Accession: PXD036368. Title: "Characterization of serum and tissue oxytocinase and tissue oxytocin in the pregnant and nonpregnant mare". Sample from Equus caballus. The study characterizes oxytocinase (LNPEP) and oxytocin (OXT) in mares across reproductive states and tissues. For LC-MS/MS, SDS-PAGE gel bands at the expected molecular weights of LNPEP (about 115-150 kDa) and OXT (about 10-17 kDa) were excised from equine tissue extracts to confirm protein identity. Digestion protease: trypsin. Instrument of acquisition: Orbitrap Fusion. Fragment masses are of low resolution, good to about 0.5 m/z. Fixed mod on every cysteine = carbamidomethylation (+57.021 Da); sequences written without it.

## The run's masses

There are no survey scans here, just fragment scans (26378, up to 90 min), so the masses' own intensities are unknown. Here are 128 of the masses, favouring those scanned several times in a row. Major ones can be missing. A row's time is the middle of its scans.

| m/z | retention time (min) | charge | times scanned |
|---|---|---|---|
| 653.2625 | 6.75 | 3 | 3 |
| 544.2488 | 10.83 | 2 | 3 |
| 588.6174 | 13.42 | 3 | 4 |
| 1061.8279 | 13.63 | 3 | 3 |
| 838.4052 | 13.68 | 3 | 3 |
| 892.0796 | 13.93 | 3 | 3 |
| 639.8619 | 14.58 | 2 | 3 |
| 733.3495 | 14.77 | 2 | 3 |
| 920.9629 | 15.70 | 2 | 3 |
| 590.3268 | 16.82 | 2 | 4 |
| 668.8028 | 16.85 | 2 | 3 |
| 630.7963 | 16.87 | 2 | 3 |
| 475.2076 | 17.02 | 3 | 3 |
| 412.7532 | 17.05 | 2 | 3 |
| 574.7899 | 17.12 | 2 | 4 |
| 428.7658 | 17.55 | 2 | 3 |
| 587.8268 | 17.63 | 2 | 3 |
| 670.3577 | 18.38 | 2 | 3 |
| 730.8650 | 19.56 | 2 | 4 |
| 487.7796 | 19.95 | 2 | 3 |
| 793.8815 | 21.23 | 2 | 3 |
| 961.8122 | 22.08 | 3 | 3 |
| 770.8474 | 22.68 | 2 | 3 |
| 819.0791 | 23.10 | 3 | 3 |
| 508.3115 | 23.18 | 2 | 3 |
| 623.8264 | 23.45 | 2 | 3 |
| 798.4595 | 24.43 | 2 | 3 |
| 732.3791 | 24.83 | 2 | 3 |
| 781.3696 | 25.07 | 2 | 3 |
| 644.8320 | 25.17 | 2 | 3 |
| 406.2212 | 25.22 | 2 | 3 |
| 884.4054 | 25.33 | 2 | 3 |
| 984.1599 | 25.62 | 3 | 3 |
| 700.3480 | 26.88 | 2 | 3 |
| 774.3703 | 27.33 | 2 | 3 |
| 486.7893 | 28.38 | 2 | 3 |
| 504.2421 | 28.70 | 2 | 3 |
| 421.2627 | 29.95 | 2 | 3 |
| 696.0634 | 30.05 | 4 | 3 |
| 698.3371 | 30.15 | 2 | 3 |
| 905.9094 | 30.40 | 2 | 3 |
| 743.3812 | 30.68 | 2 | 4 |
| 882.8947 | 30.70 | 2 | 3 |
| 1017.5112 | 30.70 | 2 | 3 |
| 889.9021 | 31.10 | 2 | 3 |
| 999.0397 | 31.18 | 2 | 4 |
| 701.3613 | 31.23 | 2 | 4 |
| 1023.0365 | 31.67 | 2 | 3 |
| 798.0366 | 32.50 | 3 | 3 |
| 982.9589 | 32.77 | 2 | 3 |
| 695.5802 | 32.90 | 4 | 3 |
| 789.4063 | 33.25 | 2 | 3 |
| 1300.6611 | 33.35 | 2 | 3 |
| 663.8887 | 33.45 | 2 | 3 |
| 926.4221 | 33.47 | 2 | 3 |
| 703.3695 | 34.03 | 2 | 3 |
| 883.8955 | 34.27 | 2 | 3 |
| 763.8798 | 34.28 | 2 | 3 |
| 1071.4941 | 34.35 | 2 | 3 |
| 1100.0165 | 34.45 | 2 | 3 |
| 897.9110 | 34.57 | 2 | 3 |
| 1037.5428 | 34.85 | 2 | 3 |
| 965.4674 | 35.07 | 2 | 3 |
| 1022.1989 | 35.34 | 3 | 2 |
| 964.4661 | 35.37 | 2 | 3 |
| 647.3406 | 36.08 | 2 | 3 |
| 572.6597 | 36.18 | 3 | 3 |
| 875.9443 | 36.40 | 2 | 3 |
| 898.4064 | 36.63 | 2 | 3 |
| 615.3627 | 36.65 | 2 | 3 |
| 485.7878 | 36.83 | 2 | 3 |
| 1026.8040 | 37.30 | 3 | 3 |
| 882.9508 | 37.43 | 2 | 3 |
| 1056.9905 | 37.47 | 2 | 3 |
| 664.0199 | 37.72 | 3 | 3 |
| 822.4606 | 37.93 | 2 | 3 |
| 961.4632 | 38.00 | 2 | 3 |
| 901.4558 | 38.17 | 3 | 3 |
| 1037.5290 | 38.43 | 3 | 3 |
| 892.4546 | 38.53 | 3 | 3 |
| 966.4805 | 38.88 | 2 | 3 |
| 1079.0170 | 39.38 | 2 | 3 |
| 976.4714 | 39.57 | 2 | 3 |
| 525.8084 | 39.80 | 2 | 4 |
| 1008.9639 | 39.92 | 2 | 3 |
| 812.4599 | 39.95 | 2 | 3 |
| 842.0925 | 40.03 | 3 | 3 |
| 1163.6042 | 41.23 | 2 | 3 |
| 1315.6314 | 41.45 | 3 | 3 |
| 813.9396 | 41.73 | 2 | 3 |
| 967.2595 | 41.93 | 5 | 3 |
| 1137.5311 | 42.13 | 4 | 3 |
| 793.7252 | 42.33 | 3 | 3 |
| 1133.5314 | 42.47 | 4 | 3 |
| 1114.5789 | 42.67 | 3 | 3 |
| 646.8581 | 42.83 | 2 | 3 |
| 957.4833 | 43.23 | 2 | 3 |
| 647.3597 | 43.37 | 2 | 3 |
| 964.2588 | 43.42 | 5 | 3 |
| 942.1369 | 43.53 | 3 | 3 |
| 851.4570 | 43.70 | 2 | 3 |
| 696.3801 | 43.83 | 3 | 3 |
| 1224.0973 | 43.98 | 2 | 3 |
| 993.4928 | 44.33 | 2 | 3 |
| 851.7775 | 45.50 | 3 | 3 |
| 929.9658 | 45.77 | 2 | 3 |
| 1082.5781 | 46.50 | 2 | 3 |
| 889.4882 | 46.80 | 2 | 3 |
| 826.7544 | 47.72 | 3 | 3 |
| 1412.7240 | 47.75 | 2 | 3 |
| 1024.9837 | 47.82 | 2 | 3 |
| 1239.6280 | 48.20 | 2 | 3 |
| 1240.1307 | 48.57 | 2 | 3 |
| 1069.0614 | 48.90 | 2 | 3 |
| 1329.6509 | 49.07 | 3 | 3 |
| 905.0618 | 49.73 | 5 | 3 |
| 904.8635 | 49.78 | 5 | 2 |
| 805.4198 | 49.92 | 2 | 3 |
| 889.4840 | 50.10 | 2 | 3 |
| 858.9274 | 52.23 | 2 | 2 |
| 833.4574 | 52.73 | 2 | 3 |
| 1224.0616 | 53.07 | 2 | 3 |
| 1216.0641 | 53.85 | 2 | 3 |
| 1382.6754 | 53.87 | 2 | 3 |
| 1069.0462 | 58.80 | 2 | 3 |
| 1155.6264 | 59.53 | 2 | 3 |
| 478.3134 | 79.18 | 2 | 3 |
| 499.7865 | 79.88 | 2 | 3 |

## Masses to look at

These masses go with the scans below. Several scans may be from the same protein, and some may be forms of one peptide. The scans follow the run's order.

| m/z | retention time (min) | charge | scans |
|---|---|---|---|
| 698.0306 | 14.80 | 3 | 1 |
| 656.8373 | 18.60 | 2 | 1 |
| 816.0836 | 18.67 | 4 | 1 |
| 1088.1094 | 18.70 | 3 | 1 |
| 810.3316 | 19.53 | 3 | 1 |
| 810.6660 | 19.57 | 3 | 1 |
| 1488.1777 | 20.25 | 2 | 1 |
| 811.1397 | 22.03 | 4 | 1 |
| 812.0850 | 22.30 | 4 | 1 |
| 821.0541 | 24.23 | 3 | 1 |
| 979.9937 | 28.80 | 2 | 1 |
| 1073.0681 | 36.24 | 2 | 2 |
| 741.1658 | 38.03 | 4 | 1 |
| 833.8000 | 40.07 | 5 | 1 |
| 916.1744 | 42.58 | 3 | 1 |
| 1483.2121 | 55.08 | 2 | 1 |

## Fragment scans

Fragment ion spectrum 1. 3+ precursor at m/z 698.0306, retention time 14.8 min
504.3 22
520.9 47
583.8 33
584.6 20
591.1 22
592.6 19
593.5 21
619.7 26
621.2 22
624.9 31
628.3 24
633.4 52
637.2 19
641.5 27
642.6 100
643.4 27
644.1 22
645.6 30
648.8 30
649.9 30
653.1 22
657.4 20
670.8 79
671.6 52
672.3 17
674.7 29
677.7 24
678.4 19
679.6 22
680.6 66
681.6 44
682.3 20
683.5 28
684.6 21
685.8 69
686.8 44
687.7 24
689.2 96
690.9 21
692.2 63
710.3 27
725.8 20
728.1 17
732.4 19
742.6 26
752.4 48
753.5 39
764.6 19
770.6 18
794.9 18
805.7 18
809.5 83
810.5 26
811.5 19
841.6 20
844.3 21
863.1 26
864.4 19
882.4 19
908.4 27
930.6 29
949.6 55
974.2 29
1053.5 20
Candidate: HGHRGEP[+15.9949]GPVGSVGPVGAVGPR - 35%; else something else - 65%
Fragment annotation: 520.9 = b10++, 624.9 = y14++, 633.4 = y20+++ or b13-H2O++, 642.6 = b13++, 670.8 = b14++, 692.2 = parent-H2O+++, 752.4 = y8, 809.5 = y9, 810.5 = y9 isotope, 844.3 = b8, 882.4 = b19++, 908.4 = y10, 949.6 = y20++

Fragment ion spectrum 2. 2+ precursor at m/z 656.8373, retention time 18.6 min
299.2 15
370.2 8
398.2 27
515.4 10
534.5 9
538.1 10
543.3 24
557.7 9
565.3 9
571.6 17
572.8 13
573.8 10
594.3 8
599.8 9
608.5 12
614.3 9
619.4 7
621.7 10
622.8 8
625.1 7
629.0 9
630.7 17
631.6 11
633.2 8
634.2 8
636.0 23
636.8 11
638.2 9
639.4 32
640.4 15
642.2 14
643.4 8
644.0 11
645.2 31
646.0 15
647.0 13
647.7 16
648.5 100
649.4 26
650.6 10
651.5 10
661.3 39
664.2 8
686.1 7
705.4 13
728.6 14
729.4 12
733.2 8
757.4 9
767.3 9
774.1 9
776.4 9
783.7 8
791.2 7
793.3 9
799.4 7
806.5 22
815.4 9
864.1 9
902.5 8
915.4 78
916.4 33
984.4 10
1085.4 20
Candidate: VAQVPLGPECSR - 80%; else something else - 20%
Fragment annotation: 299.2 = b3, 370.2 = a4, 398.2 = b4, 608.5 = b6, 705.4 = y6, 915.4 = y8, 916.4 = y8 isotope

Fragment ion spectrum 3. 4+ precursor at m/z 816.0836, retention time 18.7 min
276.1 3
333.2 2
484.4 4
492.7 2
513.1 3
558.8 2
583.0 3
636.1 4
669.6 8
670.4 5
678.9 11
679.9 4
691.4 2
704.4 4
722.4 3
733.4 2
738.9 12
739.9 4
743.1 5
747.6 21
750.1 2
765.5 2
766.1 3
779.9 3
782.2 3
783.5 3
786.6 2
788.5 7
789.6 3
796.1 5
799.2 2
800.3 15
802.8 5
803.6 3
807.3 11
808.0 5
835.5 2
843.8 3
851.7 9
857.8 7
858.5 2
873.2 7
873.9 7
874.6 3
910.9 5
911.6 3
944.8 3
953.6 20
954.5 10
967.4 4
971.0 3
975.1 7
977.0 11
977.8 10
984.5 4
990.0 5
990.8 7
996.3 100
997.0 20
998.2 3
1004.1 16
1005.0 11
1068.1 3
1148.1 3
Candidate: FQGPTCEM[+15.9949]CQTCLGVCAEHKECVQCR - 99%
Fragment annotation: 276.1 = b2, 333.2 = b3, 678.9 = b11++, 691.4 = b6, 722.4 = y5, 738.9 = y11++, 953.6 = y15++, 967.4 = b8, 996.3 = y24+++, 1004.1 = y16++, 1068.1 = y17++, 1148.1 = y18++

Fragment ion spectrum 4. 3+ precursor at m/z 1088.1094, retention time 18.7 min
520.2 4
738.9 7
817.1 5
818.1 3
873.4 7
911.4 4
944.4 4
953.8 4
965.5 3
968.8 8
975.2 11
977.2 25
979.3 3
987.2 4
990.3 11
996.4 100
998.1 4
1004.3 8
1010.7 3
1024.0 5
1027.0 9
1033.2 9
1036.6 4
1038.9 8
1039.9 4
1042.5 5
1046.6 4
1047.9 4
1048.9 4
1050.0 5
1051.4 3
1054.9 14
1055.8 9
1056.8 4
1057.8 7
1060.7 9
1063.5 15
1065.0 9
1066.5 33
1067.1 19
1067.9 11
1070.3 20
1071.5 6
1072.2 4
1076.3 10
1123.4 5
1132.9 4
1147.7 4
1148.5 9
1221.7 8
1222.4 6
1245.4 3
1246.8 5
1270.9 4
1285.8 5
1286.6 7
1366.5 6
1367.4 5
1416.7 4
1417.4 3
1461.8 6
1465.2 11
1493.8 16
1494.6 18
Candidate: FQGPTCEM[+15.9949]CQTCLGVCAEHKECVQCR via the M+1 peak - 90%
Fragment annotation: 738.9 = y11++, 817.1 = y13++, 873.4 = y14++, 977.2 = y23+++, 979.3 = y7, 996.4 = y24+++, 1004.3 = y16++, 1221.7 = y19++, 1245.4 = y9, 1416.7 = y22++, 1465.2 = y23++, 1493.8 = y24++

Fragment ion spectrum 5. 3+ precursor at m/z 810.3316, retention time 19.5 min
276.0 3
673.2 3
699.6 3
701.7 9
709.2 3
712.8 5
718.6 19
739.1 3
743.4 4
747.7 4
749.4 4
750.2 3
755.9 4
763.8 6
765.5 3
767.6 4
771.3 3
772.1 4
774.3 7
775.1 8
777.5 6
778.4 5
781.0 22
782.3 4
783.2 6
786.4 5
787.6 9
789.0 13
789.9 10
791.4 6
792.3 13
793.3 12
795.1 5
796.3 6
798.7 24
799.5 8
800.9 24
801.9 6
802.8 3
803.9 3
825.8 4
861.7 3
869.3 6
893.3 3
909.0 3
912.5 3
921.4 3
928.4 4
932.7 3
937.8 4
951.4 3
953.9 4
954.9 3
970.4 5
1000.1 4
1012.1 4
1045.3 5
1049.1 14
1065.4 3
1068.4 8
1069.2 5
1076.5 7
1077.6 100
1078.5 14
Candidate: FQGPTCEM[+15.9949]CQTCLGVCAEHK - 90%
Fragment annotation: 276.0 = b2, 743.4 = y6, 792.3 = a7, 1049.1 = y17++, 1077.6 = y18++

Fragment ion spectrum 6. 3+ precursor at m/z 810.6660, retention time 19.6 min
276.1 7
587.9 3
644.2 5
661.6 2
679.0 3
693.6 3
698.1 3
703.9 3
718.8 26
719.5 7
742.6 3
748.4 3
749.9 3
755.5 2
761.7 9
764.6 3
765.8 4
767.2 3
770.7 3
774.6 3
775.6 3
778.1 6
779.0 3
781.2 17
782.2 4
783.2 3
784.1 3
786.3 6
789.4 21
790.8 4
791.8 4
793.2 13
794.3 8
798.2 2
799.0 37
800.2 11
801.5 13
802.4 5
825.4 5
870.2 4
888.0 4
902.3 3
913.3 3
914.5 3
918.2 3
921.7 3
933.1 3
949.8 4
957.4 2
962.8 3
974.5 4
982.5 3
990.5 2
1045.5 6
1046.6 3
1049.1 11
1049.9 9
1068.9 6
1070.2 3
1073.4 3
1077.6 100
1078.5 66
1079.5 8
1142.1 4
Candidate: FQGPTCEM[+15.9949]CQTCLGVCAEHK via the M+1 peak - 98%
Fragment annotation: 276.1 = b2, 587.9 = y10++, 644.2 = y5, 718.8 = y18+++, 913.3 = y8, 1049.1 = y17++, 1077.6 = y18++

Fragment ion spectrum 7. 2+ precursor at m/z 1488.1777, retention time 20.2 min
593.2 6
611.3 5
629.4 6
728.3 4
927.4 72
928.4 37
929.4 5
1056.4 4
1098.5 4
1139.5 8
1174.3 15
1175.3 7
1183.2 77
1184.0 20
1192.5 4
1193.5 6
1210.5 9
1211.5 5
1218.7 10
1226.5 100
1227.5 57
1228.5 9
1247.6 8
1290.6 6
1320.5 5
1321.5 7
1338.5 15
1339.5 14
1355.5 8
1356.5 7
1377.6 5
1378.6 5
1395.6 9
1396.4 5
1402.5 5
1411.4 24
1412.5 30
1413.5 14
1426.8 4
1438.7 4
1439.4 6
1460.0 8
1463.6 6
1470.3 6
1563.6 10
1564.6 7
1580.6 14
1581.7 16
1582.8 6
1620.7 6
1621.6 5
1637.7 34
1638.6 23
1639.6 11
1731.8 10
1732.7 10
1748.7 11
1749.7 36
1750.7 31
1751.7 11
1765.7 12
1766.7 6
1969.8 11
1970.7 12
Candidate: GPP[+15.9949]GASGAP[+15.9949]GPQGFQGPAGEP[+15.9949]GEP[+15.9949]GQTGPAGAR - 35%; else something else - 65%
Fragment annotation: 593.2 = b8-H2O, 629.4 = y7, 927.4 = y10, 928.4 = y10 isotope, 1056.4 = y11, 1098.5 = y23++, 1183.2 = y25++, 1192.5 = b14-H2O, 1193.5 = b14-NH3, 1210.5 = b14, 1211.5 = b14 isotope, 1218.7 = y26++, 1226.5 = y13, 1227.5 = y13 isotope, 1290.6 = y28++, 1320.5 = b15-H2O, 1321.5 = b15-NH3, 1338.5 = b15, 1339.5 = b15 isotope, 1355.5 = y14, 1356.5 = y14 isotope, 1377.6 = b16-H2O, 1395.6 = b16, 1396.4 = b16 isotope, 1411.4 = y31++, 1412.5 = y15, 1413.5 = y15 isotope, 1563.6 = b18, 1564.6 = b18 isotope, 1580.6 = y17, 1581.7 = y17 isotope, 1637.7 = y18, 1638.6 = y18 isotope, 1731.8 = b20-H2O, 1748.7 = y19-NH3, 1749.7 = b20, 1750.7 = b20 isotope, 1765.7 = y19, 1766.7 = y19 isotope, 1969.8 = y21, 1970.7 = y21 isotope

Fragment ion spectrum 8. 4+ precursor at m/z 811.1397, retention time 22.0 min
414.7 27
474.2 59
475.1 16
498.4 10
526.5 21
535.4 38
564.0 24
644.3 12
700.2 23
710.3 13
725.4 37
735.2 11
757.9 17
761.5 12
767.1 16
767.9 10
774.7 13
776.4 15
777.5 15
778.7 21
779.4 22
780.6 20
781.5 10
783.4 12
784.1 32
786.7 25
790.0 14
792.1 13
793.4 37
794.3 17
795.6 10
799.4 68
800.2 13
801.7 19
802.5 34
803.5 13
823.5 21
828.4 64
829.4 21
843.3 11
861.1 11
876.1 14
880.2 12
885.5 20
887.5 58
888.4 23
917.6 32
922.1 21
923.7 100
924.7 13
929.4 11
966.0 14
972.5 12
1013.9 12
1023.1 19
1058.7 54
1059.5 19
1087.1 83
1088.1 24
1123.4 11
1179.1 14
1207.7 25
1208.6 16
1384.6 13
Candidate: no confident match

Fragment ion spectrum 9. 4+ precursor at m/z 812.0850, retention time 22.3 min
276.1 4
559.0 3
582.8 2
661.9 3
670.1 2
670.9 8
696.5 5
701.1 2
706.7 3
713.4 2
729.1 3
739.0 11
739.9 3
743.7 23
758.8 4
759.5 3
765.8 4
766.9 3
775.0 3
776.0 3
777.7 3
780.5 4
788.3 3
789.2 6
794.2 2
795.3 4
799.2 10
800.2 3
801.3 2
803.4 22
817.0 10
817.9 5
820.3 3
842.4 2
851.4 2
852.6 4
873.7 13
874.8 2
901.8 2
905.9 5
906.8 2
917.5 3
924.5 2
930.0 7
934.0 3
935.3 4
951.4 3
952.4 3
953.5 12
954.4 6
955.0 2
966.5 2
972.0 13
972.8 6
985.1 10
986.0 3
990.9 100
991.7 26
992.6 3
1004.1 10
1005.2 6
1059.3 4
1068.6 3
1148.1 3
Relative to scan 3, the neutral mass is about 15.99 Da lighter. Shared peaks include scan 3's b2, y11++, y15++, y16++ and y18++. Moved by the same mass, divided by the ion's charge: scan 3's b8 to 951.4, y24+++ to 990.9.
Candidate: FQGPTCEMCQTCLGVCAEHKECVQCR - 99%
Fragment annotation: 276.1 = b2, 739.0 = y11++, 799.2 = b20+++, 803.4 = b7-NH3 or y19-H2O+++, 817.0 = y13++, 820.3 = b7, 851.4 = y6, 873.7 = y14++, 951.4 = b8, 953.5 = y15++, 972.0 = y23+++, 985.1 = y24-H2O+++ or y24-NH3+++, 990.9 = y24+++, 1004.1 = y16++, 1148.1 = y18++

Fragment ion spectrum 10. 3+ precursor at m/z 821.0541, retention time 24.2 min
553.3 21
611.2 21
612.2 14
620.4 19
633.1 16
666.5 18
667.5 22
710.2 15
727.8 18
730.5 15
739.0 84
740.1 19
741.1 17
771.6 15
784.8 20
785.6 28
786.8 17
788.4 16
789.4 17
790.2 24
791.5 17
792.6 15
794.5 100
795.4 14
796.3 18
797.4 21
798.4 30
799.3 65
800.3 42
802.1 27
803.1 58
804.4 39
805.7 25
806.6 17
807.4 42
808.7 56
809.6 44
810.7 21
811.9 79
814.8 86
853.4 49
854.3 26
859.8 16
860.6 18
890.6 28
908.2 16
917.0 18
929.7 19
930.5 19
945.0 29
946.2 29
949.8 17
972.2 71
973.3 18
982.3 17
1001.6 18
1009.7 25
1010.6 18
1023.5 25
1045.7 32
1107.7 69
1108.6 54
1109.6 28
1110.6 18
Candidate: QNQFYEAQVIKQENESGYER via the M+1 peak - 98%
Fragment annotation: 611.2 = y5 or b10++, 620.4 = y10++, 814.8 = parent-H2O+++, 890.6 = y15++, 972.2 = y16++, 1045.7 = y17++

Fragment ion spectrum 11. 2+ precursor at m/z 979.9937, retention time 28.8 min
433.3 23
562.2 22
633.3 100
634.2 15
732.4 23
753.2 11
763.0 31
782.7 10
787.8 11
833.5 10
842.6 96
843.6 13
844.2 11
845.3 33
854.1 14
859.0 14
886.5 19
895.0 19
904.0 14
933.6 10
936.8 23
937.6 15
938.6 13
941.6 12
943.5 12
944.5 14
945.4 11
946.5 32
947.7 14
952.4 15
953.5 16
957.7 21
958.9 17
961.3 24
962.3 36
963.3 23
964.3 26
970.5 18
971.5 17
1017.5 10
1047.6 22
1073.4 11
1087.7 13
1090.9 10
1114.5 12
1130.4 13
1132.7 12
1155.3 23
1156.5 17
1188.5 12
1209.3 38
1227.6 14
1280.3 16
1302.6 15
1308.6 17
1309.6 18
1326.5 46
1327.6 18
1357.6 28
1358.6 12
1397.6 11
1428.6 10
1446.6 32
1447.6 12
Candidate: AVTLQGSNDVELVAEGNSR - 99%
Fragment annotation: 433.3 = y4, 562.2 = y5, 633.3 = y6, 634.2 = y6 isotope, 732.4 = y7, 845.3 = y8, 886.5 = b9, 895.0 = y17++, 944.5 = y18++, 1073.4 = y10, 1114.5 = b11, 1188.5 = y11, 1227.6 = b12, 1302.6 = y12, 1309.6 = b13-NH3, 1326.5 = b13, 1327.6 = b13 isotope, 1397.6 = b14, 1428.6 = y14-H2O, 1446.6 = y14, 1447.6 = y14 isotope

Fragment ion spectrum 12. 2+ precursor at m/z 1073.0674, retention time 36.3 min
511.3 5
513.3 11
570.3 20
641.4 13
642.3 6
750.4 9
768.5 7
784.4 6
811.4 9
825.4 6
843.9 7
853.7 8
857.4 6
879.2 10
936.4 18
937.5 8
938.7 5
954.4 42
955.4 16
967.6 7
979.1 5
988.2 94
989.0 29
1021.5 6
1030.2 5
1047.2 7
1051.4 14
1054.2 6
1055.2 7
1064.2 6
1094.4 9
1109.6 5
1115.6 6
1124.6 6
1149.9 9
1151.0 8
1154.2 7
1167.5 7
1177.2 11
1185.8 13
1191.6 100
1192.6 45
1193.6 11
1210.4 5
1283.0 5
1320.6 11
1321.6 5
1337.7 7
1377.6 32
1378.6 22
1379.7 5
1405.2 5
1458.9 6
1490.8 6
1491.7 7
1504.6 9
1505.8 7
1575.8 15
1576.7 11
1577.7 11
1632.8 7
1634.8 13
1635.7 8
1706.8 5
Candidate: GLP[+15.9949]GVAGSLGEP[+15.9949]GPLGIAGPP[+15.9949]GAR - 70%; else something else - 30%
Fragment annotation: 511.3 = b6, 513.3 = y5, 570.3 = y6, 641.4 = y7, 642.3 = y7 isotope, 750.4 = b9-H2O, 768.5 = b9, 811.4 = y9, 825.4 = b10, 853.7 = y19++, 936.4 = b11-H2O, 937.5 = b11-H2O isotope, 954.4 = b11, 955.4 = b11 isotope, 988.2 = y22++, 1021.5 = y11, 1064.2 = parent-H2O++, 1124.6 = b13, 1191.6 = y13, 1192.6 = y13 isotope, 1320.6 = y14, 1321.6 = y14 isotope, 1377.6 = y15, 1378.6 = y15 isotope, 1490.8 = y16, 1504.6 = b17, 1505.8 = b17 isotope, 1575.8 = b18, 1576.7 = b18 isotope, 1632.8 = b19, 1634.8 = y18, 1635.7 = y18 isotope

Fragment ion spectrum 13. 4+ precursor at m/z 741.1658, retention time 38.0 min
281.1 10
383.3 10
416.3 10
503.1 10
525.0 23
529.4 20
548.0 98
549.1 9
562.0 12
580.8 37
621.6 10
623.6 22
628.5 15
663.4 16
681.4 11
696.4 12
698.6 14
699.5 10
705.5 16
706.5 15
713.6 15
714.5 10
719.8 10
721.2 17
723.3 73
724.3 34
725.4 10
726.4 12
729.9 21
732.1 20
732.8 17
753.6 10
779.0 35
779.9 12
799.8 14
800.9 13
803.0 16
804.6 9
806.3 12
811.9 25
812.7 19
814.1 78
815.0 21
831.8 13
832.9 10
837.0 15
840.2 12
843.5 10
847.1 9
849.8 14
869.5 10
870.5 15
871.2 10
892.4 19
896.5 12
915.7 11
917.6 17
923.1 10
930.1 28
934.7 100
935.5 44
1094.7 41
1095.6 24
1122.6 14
Candidate: SKGTAEKLQPEDITQIQPQQLVLQLR - 99%
Fragment annotation: 416.3 = y3, 529.4 = y4, 548.0 = y9++, 580.8 = b16+++, 628.5 = y5, 723.3 = y6-H2O, 724.3 = y6-H2O isotope, 779.0 = b21+++, 814.1 = b15++, 869.5 = y7, 870.5 = b16++, 934.7 = b17++, 1094.7 = y9, 1095.6 = y9 isotope

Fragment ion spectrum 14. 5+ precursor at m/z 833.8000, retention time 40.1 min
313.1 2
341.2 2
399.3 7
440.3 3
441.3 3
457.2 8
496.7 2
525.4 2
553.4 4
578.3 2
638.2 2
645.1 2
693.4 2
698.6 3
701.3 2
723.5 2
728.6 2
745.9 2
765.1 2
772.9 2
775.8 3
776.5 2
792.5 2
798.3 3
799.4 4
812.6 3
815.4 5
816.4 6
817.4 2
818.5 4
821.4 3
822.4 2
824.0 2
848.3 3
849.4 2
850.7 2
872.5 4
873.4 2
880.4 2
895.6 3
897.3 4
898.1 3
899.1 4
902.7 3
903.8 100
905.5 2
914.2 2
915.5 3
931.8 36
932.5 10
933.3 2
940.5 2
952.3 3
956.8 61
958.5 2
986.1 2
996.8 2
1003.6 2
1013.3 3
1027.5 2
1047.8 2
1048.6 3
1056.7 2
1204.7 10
Candidate: LGGIVLPNDGQCHLENDVYTM[+15.9949]SHYYDYPSIAHLVQK via the M+2 peak - 60%; else LGGIVLP[+15.9949]NDGQCHLENDVYTMSHYYDYPSIAHLVQK via the M+2 peak - 25%; else something else - 15%
Fragment annotation (first sequence): 440.3 = b5, 553.4 = b6, 895.6 = y8

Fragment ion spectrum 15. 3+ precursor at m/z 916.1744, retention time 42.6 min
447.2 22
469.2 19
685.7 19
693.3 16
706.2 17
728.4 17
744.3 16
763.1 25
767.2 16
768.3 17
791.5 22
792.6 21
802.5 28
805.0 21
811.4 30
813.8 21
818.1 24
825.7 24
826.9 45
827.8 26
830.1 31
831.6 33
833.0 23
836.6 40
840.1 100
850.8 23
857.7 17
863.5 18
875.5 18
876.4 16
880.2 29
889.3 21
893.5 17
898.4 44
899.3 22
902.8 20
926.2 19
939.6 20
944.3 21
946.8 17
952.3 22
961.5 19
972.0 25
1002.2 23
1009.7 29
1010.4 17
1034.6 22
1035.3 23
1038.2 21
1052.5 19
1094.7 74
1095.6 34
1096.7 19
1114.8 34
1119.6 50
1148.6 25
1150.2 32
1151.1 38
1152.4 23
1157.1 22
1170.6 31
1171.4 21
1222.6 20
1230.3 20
Compared with scan 13, this peptide measures about 215.13 Da lighter. Shared peaks include scan 13's y9. Moved by the same mass, divided by the ion's charge: scan 13's b16++ to 763.1 (b14++ here), b17++ to 826.9 (b15++ here).
Candidate: GTAEKLQPEDITQIQPQQLVLQLR - 90%
Fragment annotation: 728.4 = b7, 763.1 = b14++, 818.1 = b15-H2O++, 826.9 = b15++, 875.5 = b16++, 939.6 = b17++, 961.5 = y16++, 1010.4 = y17++, 1052.5 = b10-NH3, 1094.7 = y9, 1095.6 = y9 isotope, 1222.6 = y10, 1230.3 = b22++

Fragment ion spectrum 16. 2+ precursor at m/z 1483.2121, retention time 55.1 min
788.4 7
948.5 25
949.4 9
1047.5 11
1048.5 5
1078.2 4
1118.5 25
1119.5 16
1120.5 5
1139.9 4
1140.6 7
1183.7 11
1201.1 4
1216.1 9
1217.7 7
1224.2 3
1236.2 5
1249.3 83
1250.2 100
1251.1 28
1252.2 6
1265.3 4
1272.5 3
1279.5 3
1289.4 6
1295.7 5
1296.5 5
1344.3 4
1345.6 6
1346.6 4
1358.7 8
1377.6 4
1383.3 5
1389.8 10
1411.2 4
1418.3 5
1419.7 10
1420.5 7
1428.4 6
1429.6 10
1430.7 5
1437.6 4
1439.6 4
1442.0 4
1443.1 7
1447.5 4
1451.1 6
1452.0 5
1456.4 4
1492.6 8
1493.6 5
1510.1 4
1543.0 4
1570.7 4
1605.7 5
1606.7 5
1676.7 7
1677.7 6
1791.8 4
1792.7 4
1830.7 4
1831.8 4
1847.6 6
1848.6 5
Candidate: ISGNLDSPEGGFDAIM[+15.9949]QVAVCGSLIGWR - 90%
Fragment annotation: 788.4 = y7, 948.5 = y8, 949.4 = y8 isotope, 1047.5 = y9, 1048.5 = y9 isotope, 1118.5 = y10, 1119.5 = y10 isotope, 1183.7 = y22++, 1217.7 = y11, 1272.5 = b13-NH3, 1289.4 = b13, 1345.6 = y12, 1346.6 = y12 isotope, 1492.6 = y13, 1493.6 = y13 isotope, 1605.7 = y14, 1606.7 = y14 isotope, 1676.7 = y15, 1677.7 = y15 isotope, 1791.8 = y16, 1792.7 = y16 isotope, 1830.7 = b18-NH3, 1831.8 = b18-NH3 isotope

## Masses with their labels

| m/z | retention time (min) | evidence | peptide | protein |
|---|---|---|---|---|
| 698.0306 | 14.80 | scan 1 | HGHRGEP[+15.9949]GPVGSVGPVGAVGPR (only a guess) | COL1A2, if the peptide is right |
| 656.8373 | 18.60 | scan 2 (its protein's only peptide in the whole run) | VAQVPLGPECSR (uncertain) | GPC1, if the peptide is right (rests on one peptide) |
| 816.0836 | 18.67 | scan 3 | FQGPTCEM[+15.9949]CQTCLGVCAEHKECVQCR | ITGB1 |
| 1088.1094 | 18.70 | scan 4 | FQGPTCEM[+15.9949]CQTCLGVCAEHKECVQCR via the M+1 peak | ITGB1 |
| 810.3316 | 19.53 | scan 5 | FQGPTCEM[+15.9949]CQTCLGVCAEHK | ITGB1 |
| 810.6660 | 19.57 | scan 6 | FQGPTCEM[+15.9949]CQTCLGVCAEHK via the M+1 peak | ITGB1 |
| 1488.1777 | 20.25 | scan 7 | GPP[+15.9949]GASGAP[+15.9949]GPQGFQGPAGEP[+15.9949]GEP[+15.9949]GQTGPAGAR (only a guess) | COL1A2, if the peptide is right |
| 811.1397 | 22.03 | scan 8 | no label | - |
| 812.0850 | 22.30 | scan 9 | FQGPTCEMCQTCLGVCAEHKECVQCR | ITGB1 |
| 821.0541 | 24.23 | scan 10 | QNQFYEAQVIKQENESGYER via the M+1 peak | HNRNPUL1 |
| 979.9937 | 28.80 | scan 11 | AVTLQGSNDVELVAEGNSR | COL1A2 |
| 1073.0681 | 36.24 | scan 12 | GLP[+15.9949]GVAGSLGEP[+15.9949]GPLGIAGPP[+15.9949]GAR (uncertain) | COL1A2, if the peptide is right |
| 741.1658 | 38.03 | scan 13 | SKGTAEKLQPEDITQIQPQQLVLQLR | ITGB1 |
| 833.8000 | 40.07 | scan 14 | LGGIVLPNDGQCHLENDVYTM[+15.9949]SHYYDYPSIAHLVQK via the M+2 peak (site uncertain) | ITGB1 |
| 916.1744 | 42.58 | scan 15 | GTAEKLQPEDITQIQPQQLVLQLR | ITGB1 |
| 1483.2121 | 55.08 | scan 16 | ISGNLDSPEGGFDAIM[+15.9949]QVAVCGSLIGWR | ITGB1 |

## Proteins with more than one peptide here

- Scans 3, 4, 5, 6, 9, 13, 14, 15 and 16: 6 peptides of Integrin beta (ITGB1, A0A9L0TG92). These scans cover residues 120-145, 262-289, 311-346 and 646-671 of its 819 residues.